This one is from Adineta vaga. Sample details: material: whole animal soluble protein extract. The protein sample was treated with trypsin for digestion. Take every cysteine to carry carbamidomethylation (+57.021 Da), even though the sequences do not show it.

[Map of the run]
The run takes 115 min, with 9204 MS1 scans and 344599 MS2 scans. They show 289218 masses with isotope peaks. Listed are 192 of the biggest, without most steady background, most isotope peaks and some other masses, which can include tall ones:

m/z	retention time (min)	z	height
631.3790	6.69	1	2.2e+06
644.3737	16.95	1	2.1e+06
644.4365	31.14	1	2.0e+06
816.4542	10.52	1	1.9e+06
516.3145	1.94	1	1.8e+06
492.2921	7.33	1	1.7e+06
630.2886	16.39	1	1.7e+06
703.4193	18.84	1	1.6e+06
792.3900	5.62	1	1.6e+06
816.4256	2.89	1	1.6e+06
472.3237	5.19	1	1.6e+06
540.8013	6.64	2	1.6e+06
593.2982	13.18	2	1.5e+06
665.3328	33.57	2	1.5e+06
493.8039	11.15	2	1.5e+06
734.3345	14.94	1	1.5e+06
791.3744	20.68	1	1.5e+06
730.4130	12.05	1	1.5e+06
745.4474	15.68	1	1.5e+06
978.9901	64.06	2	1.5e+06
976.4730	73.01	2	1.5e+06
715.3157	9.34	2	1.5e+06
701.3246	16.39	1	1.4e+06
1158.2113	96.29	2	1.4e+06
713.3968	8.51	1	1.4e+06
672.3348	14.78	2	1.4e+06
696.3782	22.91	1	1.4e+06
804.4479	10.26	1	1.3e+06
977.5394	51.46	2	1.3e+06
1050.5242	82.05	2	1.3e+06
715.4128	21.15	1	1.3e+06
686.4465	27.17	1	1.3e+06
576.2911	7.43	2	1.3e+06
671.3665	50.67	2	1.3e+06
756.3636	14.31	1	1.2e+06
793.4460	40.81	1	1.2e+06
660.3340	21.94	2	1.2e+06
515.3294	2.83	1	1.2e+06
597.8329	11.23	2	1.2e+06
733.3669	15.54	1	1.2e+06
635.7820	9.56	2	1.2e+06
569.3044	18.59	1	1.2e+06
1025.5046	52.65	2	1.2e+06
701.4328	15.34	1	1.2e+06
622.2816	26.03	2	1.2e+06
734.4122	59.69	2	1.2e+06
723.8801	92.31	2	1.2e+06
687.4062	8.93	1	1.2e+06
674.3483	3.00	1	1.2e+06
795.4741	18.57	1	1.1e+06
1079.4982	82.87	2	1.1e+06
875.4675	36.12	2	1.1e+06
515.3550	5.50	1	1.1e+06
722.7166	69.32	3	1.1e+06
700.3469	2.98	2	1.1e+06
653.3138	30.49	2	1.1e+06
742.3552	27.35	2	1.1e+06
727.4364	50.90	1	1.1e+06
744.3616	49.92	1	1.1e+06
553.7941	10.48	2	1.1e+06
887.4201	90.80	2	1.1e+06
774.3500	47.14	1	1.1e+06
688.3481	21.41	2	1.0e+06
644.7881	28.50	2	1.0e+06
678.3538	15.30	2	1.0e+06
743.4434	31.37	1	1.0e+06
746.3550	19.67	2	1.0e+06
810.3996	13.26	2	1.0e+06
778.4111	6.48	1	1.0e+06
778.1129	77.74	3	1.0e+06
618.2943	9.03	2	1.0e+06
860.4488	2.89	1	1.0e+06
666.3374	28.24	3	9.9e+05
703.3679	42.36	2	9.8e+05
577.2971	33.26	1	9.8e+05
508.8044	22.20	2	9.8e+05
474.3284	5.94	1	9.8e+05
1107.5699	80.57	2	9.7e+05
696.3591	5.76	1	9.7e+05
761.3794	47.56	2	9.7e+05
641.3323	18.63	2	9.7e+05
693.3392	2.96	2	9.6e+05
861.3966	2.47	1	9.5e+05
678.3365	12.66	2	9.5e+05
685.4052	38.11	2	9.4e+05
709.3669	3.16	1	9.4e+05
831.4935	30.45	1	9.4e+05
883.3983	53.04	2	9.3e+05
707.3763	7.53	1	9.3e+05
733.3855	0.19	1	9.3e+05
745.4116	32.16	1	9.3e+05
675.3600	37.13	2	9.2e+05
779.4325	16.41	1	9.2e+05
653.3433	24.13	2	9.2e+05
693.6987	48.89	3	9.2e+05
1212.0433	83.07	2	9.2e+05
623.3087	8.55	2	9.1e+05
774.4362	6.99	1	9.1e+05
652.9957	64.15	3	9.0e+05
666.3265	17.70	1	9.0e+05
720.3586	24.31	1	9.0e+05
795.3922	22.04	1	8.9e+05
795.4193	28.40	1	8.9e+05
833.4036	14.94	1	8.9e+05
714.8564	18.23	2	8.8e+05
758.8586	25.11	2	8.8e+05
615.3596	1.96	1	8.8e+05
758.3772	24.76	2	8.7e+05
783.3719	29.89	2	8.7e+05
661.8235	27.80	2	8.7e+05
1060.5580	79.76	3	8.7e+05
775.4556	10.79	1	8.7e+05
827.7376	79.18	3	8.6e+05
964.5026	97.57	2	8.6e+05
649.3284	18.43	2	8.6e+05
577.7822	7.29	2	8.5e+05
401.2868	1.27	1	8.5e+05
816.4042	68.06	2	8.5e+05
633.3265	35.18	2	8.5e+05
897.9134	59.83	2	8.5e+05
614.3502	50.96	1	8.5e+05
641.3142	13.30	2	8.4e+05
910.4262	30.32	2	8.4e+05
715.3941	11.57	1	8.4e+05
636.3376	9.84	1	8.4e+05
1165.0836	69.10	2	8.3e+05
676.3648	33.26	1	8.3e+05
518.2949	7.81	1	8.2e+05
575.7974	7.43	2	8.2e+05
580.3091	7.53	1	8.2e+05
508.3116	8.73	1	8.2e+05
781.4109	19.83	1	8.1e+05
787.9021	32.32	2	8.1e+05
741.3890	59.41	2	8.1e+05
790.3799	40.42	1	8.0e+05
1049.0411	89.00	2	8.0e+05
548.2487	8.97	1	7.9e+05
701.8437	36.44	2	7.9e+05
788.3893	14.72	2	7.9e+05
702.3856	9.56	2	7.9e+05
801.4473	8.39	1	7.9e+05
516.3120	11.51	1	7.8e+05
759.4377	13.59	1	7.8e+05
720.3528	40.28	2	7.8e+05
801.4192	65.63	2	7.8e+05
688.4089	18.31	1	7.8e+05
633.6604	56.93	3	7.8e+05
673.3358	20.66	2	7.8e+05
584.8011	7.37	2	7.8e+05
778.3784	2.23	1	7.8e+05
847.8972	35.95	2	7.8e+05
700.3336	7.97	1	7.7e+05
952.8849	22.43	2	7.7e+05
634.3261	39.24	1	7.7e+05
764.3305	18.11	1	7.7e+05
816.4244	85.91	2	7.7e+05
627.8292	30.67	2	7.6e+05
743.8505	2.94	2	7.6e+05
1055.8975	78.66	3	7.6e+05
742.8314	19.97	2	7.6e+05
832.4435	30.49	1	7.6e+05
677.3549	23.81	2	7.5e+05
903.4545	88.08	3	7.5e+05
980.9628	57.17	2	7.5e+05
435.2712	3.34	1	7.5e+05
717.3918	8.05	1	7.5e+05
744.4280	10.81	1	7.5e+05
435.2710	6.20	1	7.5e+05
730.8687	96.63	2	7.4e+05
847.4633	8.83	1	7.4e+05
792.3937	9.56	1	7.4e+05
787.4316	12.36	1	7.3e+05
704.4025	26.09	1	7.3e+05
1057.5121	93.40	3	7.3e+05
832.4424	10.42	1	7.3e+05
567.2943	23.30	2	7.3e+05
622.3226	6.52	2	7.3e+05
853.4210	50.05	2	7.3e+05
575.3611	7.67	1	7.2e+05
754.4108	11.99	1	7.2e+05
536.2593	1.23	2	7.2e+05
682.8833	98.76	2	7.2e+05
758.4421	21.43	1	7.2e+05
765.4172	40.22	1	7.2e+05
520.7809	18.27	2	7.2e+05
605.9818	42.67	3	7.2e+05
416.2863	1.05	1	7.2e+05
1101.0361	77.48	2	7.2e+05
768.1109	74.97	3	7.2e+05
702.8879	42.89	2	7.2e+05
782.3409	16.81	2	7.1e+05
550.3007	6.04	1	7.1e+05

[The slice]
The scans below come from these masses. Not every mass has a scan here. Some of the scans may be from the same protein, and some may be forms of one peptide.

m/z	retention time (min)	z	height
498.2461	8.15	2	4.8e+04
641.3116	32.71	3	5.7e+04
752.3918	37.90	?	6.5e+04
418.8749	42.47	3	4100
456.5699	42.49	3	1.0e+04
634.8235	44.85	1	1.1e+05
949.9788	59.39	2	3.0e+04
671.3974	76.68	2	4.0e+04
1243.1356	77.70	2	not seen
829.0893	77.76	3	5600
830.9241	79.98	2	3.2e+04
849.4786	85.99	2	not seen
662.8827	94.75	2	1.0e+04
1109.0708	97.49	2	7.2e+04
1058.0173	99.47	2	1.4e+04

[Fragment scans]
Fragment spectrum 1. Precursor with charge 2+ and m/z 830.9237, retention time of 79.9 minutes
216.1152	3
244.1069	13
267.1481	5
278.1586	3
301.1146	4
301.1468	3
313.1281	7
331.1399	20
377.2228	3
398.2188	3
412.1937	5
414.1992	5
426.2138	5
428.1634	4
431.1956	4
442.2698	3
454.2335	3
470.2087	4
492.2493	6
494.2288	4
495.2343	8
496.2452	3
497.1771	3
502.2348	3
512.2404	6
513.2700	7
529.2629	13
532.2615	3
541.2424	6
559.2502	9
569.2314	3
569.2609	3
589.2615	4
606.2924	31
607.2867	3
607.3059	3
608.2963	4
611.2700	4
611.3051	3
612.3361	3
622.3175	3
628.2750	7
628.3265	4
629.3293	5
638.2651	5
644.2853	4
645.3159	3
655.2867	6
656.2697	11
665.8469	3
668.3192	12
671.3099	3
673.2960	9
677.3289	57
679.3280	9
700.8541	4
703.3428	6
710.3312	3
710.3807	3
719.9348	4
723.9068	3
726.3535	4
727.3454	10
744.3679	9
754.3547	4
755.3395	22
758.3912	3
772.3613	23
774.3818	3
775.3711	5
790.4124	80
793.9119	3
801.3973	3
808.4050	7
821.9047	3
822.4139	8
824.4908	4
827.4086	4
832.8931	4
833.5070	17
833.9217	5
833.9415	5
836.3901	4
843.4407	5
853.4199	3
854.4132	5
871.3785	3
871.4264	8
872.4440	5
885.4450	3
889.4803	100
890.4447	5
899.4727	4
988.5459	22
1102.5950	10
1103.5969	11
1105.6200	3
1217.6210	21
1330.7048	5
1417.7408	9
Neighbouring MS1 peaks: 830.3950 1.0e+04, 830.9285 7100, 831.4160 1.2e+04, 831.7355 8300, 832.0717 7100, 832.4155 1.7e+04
Top hit: GWSLDNVVLANDVMK (99%)
Fragment matches: 216.1152 = a2; 244.1069 = b2; 301.1146 = int AND; 313.1281 = b3-H2O; 331.1399 = b3; 377.2228 = y3; 414.1992 = int LAND; 426.2138 = b4-H2O; 492.2493 = y4; 541.2424 = b5-H2O; 559.2502 = b5; 589.2615 = y5-NH3; 606.2924 = y5; 655.2867 = b6-H2O; 656.2697 = b6-NH3; 665.8469 = y12^2+; 673.2960 = b6; 677.3289 = y6; 700.8541 = y13-NH3^2+; 744.3679 = a7; 754.3547 = b7-H2O; 755.3395 = b7-NH3; 772.3613 = b7; 790.4124 = y7; 822.4139 = precursor-NH3^2+; 843.4407 = a8; 853.4199 = b8-H2O; 854.4132 = b8-NH3; 871.4264 = b8; 872.4440 = y8-NH3; 889.4803 = y8; 988.5459 = y9; 1102.5950 = y10; 1103.5969 = y10 isotope; 1217.6210 = y11; 1330.7048 = y12; 1417.7408 = y13

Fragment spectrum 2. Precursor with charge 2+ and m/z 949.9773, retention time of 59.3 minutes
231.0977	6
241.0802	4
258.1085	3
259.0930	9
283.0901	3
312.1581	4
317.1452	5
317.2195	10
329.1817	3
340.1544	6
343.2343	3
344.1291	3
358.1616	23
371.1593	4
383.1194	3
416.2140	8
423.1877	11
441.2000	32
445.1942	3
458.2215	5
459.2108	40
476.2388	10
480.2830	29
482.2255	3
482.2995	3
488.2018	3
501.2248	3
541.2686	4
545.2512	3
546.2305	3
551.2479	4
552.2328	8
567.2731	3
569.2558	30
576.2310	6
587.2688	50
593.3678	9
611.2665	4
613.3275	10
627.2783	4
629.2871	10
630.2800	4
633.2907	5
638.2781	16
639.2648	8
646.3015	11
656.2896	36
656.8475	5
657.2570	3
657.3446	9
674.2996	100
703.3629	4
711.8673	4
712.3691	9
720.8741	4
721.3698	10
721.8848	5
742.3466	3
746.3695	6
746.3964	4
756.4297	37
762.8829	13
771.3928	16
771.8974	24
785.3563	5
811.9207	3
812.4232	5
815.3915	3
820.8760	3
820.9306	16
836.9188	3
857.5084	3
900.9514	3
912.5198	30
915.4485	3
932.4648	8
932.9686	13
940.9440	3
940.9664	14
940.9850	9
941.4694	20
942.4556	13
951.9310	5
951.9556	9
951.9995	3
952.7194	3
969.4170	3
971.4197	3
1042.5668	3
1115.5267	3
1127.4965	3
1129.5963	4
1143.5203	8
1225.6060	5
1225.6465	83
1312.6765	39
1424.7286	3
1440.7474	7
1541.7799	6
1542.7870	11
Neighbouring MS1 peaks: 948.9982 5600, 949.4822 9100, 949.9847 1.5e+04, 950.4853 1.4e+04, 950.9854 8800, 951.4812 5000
Top hit: unidentified

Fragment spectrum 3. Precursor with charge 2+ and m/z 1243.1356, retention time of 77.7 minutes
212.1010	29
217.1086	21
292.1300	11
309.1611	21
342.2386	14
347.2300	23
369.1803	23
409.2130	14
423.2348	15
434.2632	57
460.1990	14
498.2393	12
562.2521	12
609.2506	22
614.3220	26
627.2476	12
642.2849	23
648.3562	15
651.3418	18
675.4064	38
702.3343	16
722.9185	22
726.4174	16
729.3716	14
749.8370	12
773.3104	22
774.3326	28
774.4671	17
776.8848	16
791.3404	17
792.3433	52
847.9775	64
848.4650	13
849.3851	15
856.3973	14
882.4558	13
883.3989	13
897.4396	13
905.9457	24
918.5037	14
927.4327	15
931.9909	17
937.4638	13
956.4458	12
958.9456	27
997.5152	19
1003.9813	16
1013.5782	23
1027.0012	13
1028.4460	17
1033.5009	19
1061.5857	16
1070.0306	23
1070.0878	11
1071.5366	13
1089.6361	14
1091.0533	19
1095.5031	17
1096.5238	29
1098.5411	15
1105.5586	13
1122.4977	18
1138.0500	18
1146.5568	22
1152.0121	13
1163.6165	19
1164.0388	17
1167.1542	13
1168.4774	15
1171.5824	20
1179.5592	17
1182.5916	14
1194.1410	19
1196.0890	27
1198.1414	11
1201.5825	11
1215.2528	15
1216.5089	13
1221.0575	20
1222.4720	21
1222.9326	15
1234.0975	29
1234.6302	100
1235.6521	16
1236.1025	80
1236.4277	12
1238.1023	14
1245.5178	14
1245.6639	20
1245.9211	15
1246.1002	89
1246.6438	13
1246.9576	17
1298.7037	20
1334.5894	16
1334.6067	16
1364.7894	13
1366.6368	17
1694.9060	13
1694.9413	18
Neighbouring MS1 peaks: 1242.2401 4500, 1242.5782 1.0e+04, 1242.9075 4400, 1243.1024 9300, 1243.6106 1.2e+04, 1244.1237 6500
Top hit: CWLTTEPHPQFSINVLQSSIK (90%)
Fragment matches: 347.2300 = y3; 434.2632 = y4; 460.1990 = b3; 675.4064 = y6; 774.4671 = y7; 791.3404 = b6; 847.9775 = y15^2+; 856.3973 = b14^2+; 905.9457 = b15^2+; 1070.0306 = b18^2+; 1070.0878 = y19^2+; 1122.4977 = b9; 1234.6302 = precursor-NH3^2+; 1694.9060 = y15

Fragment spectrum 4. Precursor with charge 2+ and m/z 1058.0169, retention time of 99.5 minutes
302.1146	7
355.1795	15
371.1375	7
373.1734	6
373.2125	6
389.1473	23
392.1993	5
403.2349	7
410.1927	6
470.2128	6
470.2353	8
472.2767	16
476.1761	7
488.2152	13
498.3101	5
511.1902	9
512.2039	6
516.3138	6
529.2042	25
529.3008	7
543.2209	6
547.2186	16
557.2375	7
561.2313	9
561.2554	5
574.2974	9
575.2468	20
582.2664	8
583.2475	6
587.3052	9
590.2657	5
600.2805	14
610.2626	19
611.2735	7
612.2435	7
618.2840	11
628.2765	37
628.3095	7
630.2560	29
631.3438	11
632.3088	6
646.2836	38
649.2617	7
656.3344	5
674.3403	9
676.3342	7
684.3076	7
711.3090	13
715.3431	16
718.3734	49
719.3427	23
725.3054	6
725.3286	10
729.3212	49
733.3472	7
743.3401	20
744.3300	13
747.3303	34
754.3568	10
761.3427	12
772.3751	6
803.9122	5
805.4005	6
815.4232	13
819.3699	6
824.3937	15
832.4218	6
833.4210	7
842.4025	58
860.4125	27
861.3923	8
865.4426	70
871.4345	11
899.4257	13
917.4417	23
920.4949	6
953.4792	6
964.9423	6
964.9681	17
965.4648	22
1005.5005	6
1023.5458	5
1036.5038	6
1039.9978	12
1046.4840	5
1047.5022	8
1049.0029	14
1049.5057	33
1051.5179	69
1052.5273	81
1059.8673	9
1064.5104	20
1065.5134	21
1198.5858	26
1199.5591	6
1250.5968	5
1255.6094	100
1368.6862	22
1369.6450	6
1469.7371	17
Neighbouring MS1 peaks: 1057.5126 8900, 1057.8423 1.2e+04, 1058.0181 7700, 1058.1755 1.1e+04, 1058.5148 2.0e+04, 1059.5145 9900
Top hit: VSWDSATLGFWFSDLLDR (99%)
Fragment matches: 302.1146 = int WD; 355.1795 = b3-H2O; 371.1375 = int SWD-H2O; 389.1473 = int SWD; 403.2349 = y3; 470.2128 = b4-H2O; 476.1761 = int SWDS; 488.2152 = b4; 498.3101 = y4-H2O; 516.3138 = y4; 557.2375 = b5-H2O; 575.2468 = b5; 618.2840 = a6; 628.2765 = b6-H2O; 628.3095 = y10^2+; 631.3438 = y5; 646.2836 = b6; 676.3342 = y11-NH3^2+; 718.3734 = y6; 729.3212 = b7-H2O; 747.3303 = b7; 805.4005 = y14-H2O^2+; 832.4218 = a8; 842.4025 = b8-H2O; 860.4125 = b8; 865.4426 = y7; 899.4257 = b9-H2O; 917.4417 = b9; 964.9681 = y16^2+; 965.4648 = y16^2+ isotope; 1036.5038 = a10; 1046.4840 = b10-H2O; 1049.0029 = precursor-H2O^2+; 1049.5057 = precursor-NH3^2+; 1051.5179 = y8; 1052.5273 = y8 isotope; 1064.5104 = b10; 1065.5134 = b10 isotope; 1198.5858 = y9; 1250.5968 = b11; 1255.6094 = y10; 1368.6862 = y11; 1469.7371 = y12

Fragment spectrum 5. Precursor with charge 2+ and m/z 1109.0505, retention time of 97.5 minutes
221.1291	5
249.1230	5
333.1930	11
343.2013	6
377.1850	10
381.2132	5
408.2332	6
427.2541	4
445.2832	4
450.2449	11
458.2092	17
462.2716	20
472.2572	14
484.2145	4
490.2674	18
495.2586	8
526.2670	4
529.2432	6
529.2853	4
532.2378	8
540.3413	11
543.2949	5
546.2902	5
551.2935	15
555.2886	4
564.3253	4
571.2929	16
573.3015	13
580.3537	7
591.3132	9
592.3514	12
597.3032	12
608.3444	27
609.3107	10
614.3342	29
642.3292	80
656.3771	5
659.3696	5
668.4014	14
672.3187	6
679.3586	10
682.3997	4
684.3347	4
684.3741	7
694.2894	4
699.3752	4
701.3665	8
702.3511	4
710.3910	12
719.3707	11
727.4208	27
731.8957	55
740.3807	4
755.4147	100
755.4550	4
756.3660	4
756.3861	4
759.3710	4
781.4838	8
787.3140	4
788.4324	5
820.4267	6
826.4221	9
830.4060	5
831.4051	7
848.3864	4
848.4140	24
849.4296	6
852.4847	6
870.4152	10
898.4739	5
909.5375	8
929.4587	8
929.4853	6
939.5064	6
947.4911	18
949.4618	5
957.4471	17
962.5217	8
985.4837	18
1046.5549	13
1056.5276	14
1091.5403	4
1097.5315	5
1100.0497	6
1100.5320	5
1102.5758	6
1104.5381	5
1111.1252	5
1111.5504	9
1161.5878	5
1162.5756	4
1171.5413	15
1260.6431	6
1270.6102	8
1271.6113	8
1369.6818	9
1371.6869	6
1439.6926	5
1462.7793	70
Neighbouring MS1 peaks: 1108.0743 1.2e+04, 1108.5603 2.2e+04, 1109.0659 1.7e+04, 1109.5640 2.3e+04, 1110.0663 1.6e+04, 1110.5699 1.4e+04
Top hit: TFAGLTQEVVDVSNFFEWK (99%)
Fragment matches: 221.1291 = a2; 249.1230 = b2; 333.1930 = y2; 377.1850 = b4; 462.2716 = a5; 472.2572 = b5-H2O; 490.2674 = b5; 573.3015 = b6-H2O; 591.3132 = b6; 609.3107 = y4; 701.3665 = b7-H2O; 702.3511 = b7-NH3; 719.3707 = b7; 756.3660 = y5; 830.4060 = b8-H2O; 848.4140 = b8; 870.4152 = y6; 929.4853 = b9-H2O; 947.4911 = b9; 949.4618 = y16^2+; 957.4471 = y7; 1046.5549 = b10; 1056.5276 = y8; 1100.0497 = precursor-H2O^2+; 1100.5320 = precursor-NH3^2+; 1161.5878 = b11; 1171.5413 = y9; 1260.6431 = b12; 1270.6102 = y10; 1271.6113 = y10 isotope; 1369.6818 = y11

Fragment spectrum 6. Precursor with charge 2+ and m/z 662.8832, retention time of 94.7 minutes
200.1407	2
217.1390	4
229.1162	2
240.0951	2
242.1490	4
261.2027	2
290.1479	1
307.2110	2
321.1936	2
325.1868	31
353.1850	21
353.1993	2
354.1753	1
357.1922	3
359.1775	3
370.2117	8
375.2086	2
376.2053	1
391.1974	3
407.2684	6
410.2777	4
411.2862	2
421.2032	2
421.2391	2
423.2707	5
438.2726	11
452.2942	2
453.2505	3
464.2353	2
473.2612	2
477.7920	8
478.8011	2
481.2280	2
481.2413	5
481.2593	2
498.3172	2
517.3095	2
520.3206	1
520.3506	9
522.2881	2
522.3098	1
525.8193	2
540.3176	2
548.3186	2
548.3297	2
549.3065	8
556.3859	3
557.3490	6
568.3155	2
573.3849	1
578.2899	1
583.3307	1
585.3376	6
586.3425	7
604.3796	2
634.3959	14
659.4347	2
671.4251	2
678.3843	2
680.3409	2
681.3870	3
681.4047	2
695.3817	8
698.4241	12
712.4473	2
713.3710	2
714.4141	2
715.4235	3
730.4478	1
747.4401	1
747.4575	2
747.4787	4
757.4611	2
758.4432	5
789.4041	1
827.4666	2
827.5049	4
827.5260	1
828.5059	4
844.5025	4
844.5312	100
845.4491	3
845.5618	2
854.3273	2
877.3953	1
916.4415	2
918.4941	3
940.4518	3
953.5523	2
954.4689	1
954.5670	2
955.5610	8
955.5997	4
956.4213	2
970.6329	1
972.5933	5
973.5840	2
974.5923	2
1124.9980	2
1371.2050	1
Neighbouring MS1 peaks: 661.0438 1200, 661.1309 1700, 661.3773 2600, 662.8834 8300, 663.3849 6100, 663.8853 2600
Top hit: [-17.0265]-QGALQPLNIFLK (99%)
Fragment matches: 240.0951 = b3; 242.1490 = int LQ; 325.1868 = a4; 353.1850 = b4; 370.2117 = int GALQ; 407.2684 = y3; 438.2726 = int PLNI; 481.2413 = b5; 520.3506 = y4; 578.2899 = b6; 585.3376 = int PLNIF; 634.3959 = y5; 698.4241 = int PLNIFL; 730.4478 = y6-NH3; 747.4787 = y6; 827.5049 = y7-NH3; 828.5059 = y7-NH3 isotope; 844.5312 = y7; 918.4941 = b9; 955.5610 = y8-NH3; 972.5933 = y8

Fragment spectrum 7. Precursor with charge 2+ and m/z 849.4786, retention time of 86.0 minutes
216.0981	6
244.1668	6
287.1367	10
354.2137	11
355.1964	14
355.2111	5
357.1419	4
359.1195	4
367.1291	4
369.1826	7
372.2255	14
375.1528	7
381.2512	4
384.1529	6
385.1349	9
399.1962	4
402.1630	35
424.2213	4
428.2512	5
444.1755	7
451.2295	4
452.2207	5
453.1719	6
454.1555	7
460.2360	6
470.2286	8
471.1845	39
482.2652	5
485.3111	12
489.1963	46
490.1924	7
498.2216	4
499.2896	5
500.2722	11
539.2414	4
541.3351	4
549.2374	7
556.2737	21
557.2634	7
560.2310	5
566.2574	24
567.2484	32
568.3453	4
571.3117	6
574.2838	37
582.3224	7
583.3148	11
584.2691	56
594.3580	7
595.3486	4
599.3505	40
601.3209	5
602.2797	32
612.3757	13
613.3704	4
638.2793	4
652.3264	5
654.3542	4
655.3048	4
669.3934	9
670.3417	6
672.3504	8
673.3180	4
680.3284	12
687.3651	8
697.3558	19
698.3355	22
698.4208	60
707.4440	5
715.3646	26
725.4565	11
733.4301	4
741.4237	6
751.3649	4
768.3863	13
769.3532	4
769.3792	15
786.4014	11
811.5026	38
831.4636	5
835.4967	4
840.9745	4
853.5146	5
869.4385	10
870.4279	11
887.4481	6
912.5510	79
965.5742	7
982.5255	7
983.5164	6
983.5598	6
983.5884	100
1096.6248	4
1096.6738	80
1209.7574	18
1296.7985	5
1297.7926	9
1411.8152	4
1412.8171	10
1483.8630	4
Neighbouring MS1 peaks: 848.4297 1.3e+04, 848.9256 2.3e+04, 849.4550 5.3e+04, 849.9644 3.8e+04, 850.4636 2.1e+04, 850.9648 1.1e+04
Top hit: NTADSILATIVNIQPK (99%)
Fragment matches: 216.0981 = b2; 244.1668 = y2; 287.1367 = b3; 354.2137 = y3-H2O; 355.1964 = y3-NH3; 372.2255 = y3; 375.1528 = int TADS; 384.1529 = b4-H2O; 385.1349 = b4-NH3; 402.1630 = b4; 428.2512 = int TIVN; 471.1845 = b5-H2O; 485.3111 = y4; 489.1963 = b5; 574.2838 = a6; 582.3224 = y5-NH3; 584.2691 = b6-H2O; 599.3505 = y5; 602.2797 = b6; 687.3651 = a7; 697.3558 = b7-H2O; 698.3355 = b7-NH3; 698.4208 = y6; 715.3646 = b7; 768.3863 = b8-H2O; 769.3792 = b8-NH3; 786.4014 = b8; 811.5026 = y7; 840.9745 = precursor-NH3^2+; 869.4385 = b9-H2O; 870.4279 = b9-NH3; 887.4481 = b9; 912.5510 = y8; 965.5742 = y9-H2O; 982.5255 = b10-H2O; 983.5164 = b10-NH3; 983.5884 = y9; 1096.6738 = y10; 1209.7574 = y11; 1296.7985 = y12; 1411.8152 = y13

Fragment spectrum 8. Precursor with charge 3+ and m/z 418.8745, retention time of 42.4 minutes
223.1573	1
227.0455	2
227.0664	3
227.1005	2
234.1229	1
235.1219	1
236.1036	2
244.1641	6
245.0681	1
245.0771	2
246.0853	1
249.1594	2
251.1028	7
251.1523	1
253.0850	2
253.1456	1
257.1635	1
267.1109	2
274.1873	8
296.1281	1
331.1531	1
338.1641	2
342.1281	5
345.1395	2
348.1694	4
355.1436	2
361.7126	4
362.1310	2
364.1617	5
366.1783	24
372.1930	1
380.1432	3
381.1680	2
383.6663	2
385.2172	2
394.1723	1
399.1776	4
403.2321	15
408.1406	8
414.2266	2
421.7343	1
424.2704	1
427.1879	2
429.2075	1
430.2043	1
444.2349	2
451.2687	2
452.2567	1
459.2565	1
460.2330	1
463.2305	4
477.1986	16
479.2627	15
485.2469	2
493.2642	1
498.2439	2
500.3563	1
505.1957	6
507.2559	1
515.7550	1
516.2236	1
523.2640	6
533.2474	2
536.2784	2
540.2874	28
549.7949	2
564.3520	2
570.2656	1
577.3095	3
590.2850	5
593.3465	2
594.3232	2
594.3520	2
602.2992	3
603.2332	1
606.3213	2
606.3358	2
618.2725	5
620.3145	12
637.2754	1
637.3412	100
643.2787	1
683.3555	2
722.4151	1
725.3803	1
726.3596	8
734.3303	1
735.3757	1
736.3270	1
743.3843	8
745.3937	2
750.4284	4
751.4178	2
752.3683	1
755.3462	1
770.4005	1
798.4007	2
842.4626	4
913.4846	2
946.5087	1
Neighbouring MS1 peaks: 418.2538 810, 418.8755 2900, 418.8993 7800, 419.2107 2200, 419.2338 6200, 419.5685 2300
Top hit: PEDYIPHEVR (99%)
Fragment matches: 227.0664 = int ED-H2O; 227.1005 = b2; 245.0771 = int ED; 257.1635 = y2-NH3; 267.1109 = int HE; 274.1873 = y2; 342.1281 = b3; 364.1617 = int PHE; 366.1783 = int HEV; 385.2172 = y3-H2O; 403.2321 = y3; 408.1406 = int EDY; 463.2305 = int PHEV; 477.1986 = a4; 505.1957 = b4; 523.2640 = y4-NH3; 540.2874 = y4; 590.2850 = a5; 618.2725 = b5; 620.3145 = y5-NH3; 637.3412 = y5; 750.4284 = y6; 913.4846 = y7

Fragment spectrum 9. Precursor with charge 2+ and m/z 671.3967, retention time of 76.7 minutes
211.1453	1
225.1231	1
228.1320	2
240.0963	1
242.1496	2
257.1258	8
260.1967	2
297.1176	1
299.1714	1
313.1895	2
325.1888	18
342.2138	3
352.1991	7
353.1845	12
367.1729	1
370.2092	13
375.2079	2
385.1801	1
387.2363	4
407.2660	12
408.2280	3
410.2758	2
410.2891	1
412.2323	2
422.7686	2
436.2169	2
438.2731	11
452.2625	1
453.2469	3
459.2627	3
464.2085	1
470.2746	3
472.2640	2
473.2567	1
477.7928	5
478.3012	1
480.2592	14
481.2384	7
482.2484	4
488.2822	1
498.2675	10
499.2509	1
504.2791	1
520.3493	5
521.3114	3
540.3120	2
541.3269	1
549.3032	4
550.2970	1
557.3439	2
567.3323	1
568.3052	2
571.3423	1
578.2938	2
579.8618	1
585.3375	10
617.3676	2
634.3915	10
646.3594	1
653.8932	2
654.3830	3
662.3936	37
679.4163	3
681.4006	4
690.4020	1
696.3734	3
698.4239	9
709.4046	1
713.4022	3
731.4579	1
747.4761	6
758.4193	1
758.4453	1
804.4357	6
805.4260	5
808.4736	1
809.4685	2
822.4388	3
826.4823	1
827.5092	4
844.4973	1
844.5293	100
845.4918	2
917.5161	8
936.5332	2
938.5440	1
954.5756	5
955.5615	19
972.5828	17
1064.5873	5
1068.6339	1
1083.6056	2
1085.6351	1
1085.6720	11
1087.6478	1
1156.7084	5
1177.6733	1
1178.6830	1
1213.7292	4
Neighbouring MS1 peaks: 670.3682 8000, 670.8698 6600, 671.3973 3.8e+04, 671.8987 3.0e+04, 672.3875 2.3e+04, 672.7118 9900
Compared with scan 6, the neutral mass is about 17.03 Da heavier. The peaks in common include that scan's y3, y4, y5, y6, y7 and y8. Shifted by that mass: scan 6's b3 to 257.1258, b4 to 370.2092, b5 to 498.2675.
Top hit: QGALQPLNIFLK (99%)
Fragment matches: 211.1453 = int PL; 228.1320 = int LN; 240.0963 = b3-NH3; 242.1496 = int LQ; 257.1258 = b3; 260.1967 = y2; 313.1895 = int ALQ; 325.1888 = int PLN; 342.2138 = a4; 352.1991 = b4-H2O; 353.1845 = b4-NH3; 370.2092 = b4; 407.2660 = y3; 422.7686 = y7^2+; 438.2731 = int PLNI; 453.2469 = int QPLN; 470.2746 = a5; 480.2592 = b5-H2O; 481.2384 = b5-NH3; 498.2675 = b5; 520.3493 = y4; 578.2938 = b6-NH3; 585.3375 = int PLNIF; 617.3676 = y5-NH3; 634.3915 = y5; 662.3936 = precursor-H2O^2+; 698.4239 = int PLNIFL; 747.4761 = y6; 804.4357 = b8-H2O; 805.4260 = b8-NH3; 822.4388 = b8; 827.5092 = y7-NH3; 844.5293 = y7; 917.5161 = b9-H2O; 955.5615 = y8-NH3; 972.5828 = y8; 1064.5873 = b10-H2O; 1085.6720 = y9; 1156.7084 = y10; 1177.6733 = b11-H2O; 1178.6830 = b11-H2O isotope; 1213.7292 = y11

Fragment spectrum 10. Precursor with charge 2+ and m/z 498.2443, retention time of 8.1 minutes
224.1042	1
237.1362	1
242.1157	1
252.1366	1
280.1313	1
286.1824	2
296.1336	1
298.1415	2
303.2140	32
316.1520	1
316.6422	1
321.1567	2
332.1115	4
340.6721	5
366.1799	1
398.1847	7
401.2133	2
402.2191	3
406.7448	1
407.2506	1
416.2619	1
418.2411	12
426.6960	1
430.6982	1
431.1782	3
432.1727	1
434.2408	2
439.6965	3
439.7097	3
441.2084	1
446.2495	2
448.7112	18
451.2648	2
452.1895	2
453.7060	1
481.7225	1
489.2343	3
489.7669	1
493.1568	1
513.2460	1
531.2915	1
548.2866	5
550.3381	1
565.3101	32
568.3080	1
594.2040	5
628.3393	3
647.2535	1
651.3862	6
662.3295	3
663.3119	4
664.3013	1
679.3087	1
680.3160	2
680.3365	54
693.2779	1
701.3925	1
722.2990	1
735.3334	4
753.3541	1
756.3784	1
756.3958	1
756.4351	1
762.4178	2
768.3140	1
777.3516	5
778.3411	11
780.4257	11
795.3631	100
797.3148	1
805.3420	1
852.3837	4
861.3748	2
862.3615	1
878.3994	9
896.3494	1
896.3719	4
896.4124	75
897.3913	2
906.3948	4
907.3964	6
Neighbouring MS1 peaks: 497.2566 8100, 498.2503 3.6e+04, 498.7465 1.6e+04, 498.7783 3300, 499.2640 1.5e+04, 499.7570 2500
Top hit: VTDDFDKR (99%)
Fragment matches: 298.1415 = b3-H2O; 303.2140 = y2; 316.1520 = b3; 332.1115 = int TDD; 340.6721 = y5^2+; 398.1847 = y6^2+; 401.2133 = y3-NH3; 418.2411 = y3; 431.1782 = b4; 448.7112 = y7^2+; 489.2343 = precursor-H2O^2+; 493.1568 = int DDFD; 548.2866 = y4-NH3; 565.3101 = y4; 662.3295 = y5-H2O; 663.3119 = y5-NH3; 680.3365 = y5; 693.2779 = b6; 777.3516 = y6-H2O; 778.3411 = y6-NH3; 795.3631 = y6; 878.3994 = y7-H2O; 896.4124 = y7
Likely co-fragmented peptide: SKETVLYR (2+), giving 451.2648 = y3; 550.3381 = y4; 651.3862 = y5; 780.4257 = y6

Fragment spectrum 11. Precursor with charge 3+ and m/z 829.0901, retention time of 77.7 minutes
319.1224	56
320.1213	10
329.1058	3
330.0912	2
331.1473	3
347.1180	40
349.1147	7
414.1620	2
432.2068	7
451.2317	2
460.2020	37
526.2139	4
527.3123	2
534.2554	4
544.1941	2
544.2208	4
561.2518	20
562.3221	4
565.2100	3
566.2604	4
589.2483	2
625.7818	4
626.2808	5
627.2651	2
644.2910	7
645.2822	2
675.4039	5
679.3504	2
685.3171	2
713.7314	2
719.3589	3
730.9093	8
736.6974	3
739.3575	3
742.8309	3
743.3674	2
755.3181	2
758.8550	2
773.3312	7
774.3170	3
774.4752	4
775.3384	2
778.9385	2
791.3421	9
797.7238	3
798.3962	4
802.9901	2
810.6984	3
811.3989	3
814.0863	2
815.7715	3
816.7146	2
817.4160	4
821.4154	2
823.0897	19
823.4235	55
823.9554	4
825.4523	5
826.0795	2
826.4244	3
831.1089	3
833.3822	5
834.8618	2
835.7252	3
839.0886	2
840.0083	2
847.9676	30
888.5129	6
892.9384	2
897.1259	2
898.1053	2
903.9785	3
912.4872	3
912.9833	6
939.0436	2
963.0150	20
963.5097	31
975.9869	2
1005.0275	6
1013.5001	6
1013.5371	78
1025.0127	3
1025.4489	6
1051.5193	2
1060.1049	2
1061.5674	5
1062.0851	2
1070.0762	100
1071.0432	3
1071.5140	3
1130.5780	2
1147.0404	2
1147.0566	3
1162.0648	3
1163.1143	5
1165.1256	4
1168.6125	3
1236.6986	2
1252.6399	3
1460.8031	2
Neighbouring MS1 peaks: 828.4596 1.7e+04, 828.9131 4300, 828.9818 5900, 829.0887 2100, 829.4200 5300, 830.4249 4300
The same neutral mass as scan 3, at another charge and at about the same time. Recurring here: scan 3's b3, b6, y6, y7, y15^2+ and y19^2+.
Top hit: CWLTTEPHPQFSINVLQSSIK (99%)
Fragment matches: 319.1224 = a2; 329.1058 = b2-H2O; 347.1180 = b2; 432.2068 = a3; 460.2020 = b3; 561.2518 = b4; 562.3221 = y5; 625.7818 = b10^2+; 626.2808 = b10^2+ isotope; 644.2910 = b5-H2O; 675.4039 = y6; 730.9093 = y13^2+; 742.8309 = b12^2+; 773.3312 = b6-H2O; 774.4752 = y7; 791.3421 = b6; 823.0897 = precursor-H2O^3+; 823.4235 = precursor-NH3^3+; 847.9676 = y15^2+; 888.5129 = y8; 903.9785 = y16-NH3^2+; 912.4872 = y16^2+; 963.0150 = y17^2+; 963.5097 = y17^2+ isotope; 1005.0275 = y18-NH3^2+; 1013.5371 = y18^2+; 1025.4489 = b8; 1061.5674 = y19-NH3^2+; 1070.0762 = y19^2+; 1163.1143 = y20^2+; 1460.8031 = y13

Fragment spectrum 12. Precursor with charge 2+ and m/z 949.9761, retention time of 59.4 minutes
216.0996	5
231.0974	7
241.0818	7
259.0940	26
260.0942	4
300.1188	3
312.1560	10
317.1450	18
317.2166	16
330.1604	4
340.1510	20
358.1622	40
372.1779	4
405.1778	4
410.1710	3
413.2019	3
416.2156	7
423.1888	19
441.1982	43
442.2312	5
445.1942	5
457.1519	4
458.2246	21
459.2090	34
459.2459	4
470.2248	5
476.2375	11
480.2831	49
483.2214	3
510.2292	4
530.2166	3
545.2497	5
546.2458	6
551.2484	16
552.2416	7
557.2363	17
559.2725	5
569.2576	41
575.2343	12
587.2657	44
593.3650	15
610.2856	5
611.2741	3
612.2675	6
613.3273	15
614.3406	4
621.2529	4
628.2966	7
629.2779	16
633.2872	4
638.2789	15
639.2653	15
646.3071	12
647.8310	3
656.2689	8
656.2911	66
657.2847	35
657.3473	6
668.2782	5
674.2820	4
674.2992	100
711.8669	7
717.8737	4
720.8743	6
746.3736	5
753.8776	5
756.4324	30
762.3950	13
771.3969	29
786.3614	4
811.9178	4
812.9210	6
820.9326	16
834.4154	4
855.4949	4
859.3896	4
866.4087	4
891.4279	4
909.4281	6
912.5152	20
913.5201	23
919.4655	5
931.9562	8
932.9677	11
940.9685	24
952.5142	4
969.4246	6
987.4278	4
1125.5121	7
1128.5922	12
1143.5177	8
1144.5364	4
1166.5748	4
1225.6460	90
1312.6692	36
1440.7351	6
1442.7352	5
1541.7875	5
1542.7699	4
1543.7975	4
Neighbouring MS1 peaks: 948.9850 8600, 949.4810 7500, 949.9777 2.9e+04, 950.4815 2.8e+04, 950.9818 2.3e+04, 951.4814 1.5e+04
Top hit: unidentified

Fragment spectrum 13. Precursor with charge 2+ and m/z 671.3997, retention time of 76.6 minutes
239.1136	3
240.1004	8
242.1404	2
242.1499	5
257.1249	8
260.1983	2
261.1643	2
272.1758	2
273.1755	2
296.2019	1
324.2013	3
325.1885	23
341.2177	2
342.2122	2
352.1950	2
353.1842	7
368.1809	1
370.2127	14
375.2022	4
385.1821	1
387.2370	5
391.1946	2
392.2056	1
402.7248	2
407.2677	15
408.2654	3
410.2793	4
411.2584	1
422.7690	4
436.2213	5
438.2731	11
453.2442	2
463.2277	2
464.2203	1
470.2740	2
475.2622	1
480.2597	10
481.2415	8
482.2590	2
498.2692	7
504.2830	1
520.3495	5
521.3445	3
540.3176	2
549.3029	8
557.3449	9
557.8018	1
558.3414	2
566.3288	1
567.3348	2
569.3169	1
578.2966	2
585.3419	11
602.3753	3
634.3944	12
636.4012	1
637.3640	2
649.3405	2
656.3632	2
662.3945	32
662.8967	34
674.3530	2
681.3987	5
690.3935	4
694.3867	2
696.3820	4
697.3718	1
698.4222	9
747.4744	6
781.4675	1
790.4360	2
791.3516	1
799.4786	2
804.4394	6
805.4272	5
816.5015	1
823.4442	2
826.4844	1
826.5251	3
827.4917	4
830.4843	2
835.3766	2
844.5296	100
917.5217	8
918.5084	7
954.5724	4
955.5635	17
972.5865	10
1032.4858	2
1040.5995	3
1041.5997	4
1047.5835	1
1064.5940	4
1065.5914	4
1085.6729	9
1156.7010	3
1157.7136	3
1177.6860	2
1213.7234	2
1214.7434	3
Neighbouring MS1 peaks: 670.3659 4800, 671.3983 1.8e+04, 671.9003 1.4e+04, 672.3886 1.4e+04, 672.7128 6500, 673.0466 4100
The same precursor as scan 9 and at about the same time. Shared peaks include that scan's y5, y6, y7, y7^2+, y8, y9, y10 and y11.
Top hit: QGALQPLNIFLK (99%)
Fragment matches: 239.1136 = b3-H2O; 240.1004 = b3-NH3; 242.1499 = int LQ; 257.1249 = b3; 260.1983 = y2; 325.1885 = int PLN; 341.2177 = int LNI; 342.2122 = a4; 352.1950 = b4-H2O; 353.1842 = b4-NH3; 370.2127 = b4; 375.2022 = int NIF; 407.2677 = y3; 422.7690 = y7^2+; 438.2731 = int PLNI; 453.2442 = int QPLN; 470.2740 = a5; 480.2597 = b5-H2O; 481.2415 = b5-NH3; 498.2692 = b5; 520.3495 = y4; 578.2966 = b6-NH3; 585.3419 = int PLNIF; 634.3944 = y5; 662.3945 = precursor-H2O^2+; 662.8967 = precursor-NH3^2+; 690.3935 = b7-H2O; 698.4222 = int PLNIFL; 747.4744 = y6; 804.4394 = b8-H2O; 805.4272 = b8-NH3; 827.4917 = y7-NH3; 844.5296 = y7; 917.5217 = b9-H2O; 918.5084 = b9-NH3; 955.5635 = y8-NH3; 972.5865 = y8; 1064.5940 = b10-H2O; 1065.5914 = b10-NH3; 1085.6729 = y9; 1156.7010 = y10; 1157.7136 = y10 isotope; 1177.6860 = b11-H2O; 1213.7234 = y11

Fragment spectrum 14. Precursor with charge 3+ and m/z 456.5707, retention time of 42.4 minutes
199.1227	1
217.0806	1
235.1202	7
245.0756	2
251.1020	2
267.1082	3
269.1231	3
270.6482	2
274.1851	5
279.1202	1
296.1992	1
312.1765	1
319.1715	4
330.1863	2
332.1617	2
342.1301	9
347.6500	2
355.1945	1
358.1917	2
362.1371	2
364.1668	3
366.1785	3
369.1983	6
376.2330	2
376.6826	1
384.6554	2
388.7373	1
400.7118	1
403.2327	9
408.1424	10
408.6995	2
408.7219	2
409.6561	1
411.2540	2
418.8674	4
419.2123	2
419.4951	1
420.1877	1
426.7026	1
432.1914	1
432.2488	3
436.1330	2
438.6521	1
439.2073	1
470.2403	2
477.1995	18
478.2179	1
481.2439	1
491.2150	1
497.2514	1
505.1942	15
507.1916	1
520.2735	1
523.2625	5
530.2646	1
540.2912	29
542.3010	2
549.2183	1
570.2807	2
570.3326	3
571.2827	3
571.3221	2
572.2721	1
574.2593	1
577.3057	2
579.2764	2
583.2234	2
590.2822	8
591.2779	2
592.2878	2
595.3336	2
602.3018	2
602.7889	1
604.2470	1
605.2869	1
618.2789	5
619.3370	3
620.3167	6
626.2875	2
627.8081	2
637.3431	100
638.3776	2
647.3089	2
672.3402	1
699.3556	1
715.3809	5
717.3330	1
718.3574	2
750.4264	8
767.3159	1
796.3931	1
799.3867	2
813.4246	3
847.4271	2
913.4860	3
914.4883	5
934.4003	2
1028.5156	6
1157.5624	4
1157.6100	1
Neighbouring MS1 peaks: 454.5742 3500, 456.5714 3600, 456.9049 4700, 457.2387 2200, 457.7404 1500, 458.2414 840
Against scan 8, the neutral mass is about 113.09 Da heavier. The two peak together, so the shorter may have broken off the longer in the ion source. The peaks in common include that scan's y2, y3, y4, y5, y6 and y7. Moved by the same mass: that scan's b4 to 618.2789 (b5 here).
Top hit: LPEDYIPHEVR (99%)
Fragment matches: 217.0806 = int ED-CO; 235.1202 = int PH; 245.0756 = int ED; 267.1082 = int HE; 270.6482 = y4^2+; 274.1851 = y2; 319.1715 = y5^2+; 342.1301 = int PED; 366.1785 = int HEV; 403.2327 = y3; 408.1424 = int EDY; 505.1942 = int PEDY; 523.2625 = y4-NH3; 540.2912 = y4; 570.2807 = y9-H2O^2+; 579.2764 = y9^2+; 590.2822 = a5; 618.2789 = b5; 619.3370 = y5-H2O; 620.3167 = y5-NH3; 627.8081 = y10^2+; 637.3431 = y5; 750.4264 = y6; 913.4860 = y7; 1028.5156 = y8; 1157.5624 = y9

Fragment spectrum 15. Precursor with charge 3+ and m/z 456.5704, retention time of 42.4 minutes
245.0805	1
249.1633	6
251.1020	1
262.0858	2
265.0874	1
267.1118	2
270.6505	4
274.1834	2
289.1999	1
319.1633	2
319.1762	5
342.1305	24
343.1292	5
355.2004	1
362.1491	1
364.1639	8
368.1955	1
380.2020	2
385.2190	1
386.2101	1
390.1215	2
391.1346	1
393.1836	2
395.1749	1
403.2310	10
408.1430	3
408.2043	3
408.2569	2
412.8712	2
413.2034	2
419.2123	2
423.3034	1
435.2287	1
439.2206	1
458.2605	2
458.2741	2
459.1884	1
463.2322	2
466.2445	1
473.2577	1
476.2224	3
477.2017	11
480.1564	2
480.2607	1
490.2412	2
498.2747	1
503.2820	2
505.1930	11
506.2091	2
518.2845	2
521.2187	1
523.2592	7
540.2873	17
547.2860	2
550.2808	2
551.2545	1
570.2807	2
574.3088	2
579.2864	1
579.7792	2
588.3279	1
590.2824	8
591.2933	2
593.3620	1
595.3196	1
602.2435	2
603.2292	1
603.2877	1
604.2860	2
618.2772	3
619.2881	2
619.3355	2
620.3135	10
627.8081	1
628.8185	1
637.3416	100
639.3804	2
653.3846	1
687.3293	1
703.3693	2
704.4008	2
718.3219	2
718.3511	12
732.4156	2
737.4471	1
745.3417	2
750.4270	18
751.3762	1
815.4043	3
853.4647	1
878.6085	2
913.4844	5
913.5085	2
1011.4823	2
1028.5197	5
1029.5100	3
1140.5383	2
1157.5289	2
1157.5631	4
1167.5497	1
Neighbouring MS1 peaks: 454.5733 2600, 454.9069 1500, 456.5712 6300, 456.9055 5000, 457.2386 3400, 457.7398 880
The same precursor as scan 14 and at about the same time. Recurring here: that scan's y5, y5^2+, y6, y7, y8, y9, y9^2+ and y10^2+.
Top hit: LPEDYIPHEVR (99%)
Fragment matches: 267.1118 = int HE; 270.6505 = y4^2+; 274.1834 = y2; 319.1762 = y5^2+; 342.1305 = int PED; 364.1639 = int PHE; 385.2190 = y3-H2O; 386.2101 = y3-NH3; 403.2310 = y3; 408.1430 = int EDY; 463.2322 = int PHEV; 505.1930 = int PEDY; 523.2592 = y4-NH3; 540.2873 = y4; 570.2807 = y9-H2O^2+; 579.2864 = y9^2+; 590.2824 = a5; 618.2772 = b5; 619.2881 = y10-NH3^2+; 619.3355 = y5-H2O; 620.3135 = y5-NH3; 627.8081 = y10^2+; 637.3416 = y5; 732.4156 = y6-H2O; 750.4270 = y6; 913.4844 = y7; 1011.4823 = y8-NH3; 1028.5197 = y8; 1140.5383 = y9-NH3; 1157.5631 = y9

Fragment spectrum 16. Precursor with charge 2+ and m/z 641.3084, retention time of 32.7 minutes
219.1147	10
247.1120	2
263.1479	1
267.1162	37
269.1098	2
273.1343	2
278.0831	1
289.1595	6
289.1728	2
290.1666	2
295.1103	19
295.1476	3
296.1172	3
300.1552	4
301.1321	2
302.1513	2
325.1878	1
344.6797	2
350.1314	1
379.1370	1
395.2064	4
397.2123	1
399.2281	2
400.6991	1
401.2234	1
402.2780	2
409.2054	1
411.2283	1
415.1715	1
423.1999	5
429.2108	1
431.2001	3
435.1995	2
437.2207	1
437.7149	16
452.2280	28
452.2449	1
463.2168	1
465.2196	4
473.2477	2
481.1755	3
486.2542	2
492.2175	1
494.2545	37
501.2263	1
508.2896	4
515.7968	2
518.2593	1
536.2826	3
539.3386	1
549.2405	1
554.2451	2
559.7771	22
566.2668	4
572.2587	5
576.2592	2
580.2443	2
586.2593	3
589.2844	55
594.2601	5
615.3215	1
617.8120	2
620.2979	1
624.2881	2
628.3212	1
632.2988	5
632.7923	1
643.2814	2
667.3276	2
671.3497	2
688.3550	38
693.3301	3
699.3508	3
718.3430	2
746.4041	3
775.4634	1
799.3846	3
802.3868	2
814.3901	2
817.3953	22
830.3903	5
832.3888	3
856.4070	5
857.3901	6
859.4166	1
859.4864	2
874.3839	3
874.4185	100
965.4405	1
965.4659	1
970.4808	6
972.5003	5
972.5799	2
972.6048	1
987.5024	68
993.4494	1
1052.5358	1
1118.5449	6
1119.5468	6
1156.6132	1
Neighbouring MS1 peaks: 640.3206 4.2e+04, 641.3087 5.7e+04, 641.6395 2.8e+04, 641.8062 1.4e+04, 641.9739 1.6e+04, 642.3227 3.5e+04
Top hit: YMIGEVHYGGR (99%)
Fragment matches: 267.1162 = a2; 273.1343 = int HY-CO; 289.1595 = y3; 295.1103 = b2; 295.1476 = y5^2+; 300.1552 = int IGE; 301.1321 = int HY; 302.1513 = int MIG; 344.6797 = y6^2+; 399.2281 = int IGEV; 409.2054 = y7^2+; 415.1715 = int HYGG; 423.1999 = int GEVH; 431.2001 = int MIGE; 435.1995 = y4-NH3; 437.2207 = a4; 437.7149 = y8^2+; 452.2280 = y4; 465.2196 = b4; 494.2545 = y9^2+; 554.2451 = b10^2+; 559.7771 = y10^2+; 566.2668 = a5; 572.2587 = y5-NH3; 576.2592 = b5-H2O; 589.2844 = y5; 594.2601 = b5; 632.2988 = precursor-H2O^2+; 632.7923 = precursor-NH3^2+; 688.3550 = y6; 693.3301 = b6; 799.3846 = y7-H2O; 817.3953 = y7; 830.3903 = b7; 856.4070 = y8-H2O; 857.3901 = y8-NH3; 874.4185 = y8; 970.4808 = y9-NH3; 987.5024 = y9; 993.4494 = b8; 1118.5449 = y10; 1119.5468 = y10 isotope

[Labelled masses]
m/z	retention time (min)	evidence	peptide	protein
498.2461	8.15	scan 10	VTDDFDKR	AAA+ ATPase domain-containing protein (A0A813XL64)
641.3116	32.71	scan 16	YMIGEVHYGGR	AAA+ ATPase domain-containing protein (A0A813XL64)
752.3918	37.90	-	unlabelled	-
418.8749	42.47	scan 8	PEDYIPHEVR	AAA+ ATPase domain-containing protein (A0A813XL64)
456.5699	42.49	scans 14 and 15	LPEDYIPHEVR	AAA+ ATPase domain-containing protein (A0A813XL64)
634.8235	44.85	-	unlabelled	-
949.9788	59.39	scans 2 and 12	unlabelled	-
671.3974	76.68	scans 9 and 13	QGALQPLNIFLK	AAA+ ATPase domain-containing protein (A0A813XL64)
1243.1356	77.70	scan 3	CWLTTEPHPQFSINVLQSSIK	AAA+ ATPase domain-containing protein (A0A813XL64)
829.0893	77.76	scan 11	CWLTTEPHPQFSINVLQSSIK	AAA+ ATPase domain-containing protein (A0A813XL64)
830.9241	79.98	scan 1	GWSLDNVVLANDVMK	AAA+ ATPase domain-containing protein (A0A813XL64)
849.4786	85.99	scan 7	NTADSILATIVNIQPK	AAA+ ATPase domain-containing protein (A0A813XL64)
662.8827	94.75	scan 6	[-17.0265]-QGALQPLNIFLK	AAA+ ATPase domain-containing protein (A0A813XL64)
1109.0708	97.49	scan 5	TFAGLTQEVVDVSNFFEWK	AAA+ ATPase domain-containing protein (A0A813XL64)
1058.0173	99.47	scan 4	VSWDSATLGFWFSDLLDR	AAA+ ATPase domain-containing protein (A0A813XL64)

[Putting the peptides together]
- Scans 1, 3, 4, 5, 6, 7, 8, 9, 10, 11, 13, 14, 15 and 16: 10 peptides of AAA+ ATPase domain-containing protein (EDS130_LOCUS8074, A0A813XL64, Adineta ricciae). These scans cover residues 4576-4596, 4612-4630, 4692-4710, 4775-4790, 4815-4825, 4831-4842, 4895-4912 and 4953-4967 of its 5078 residues.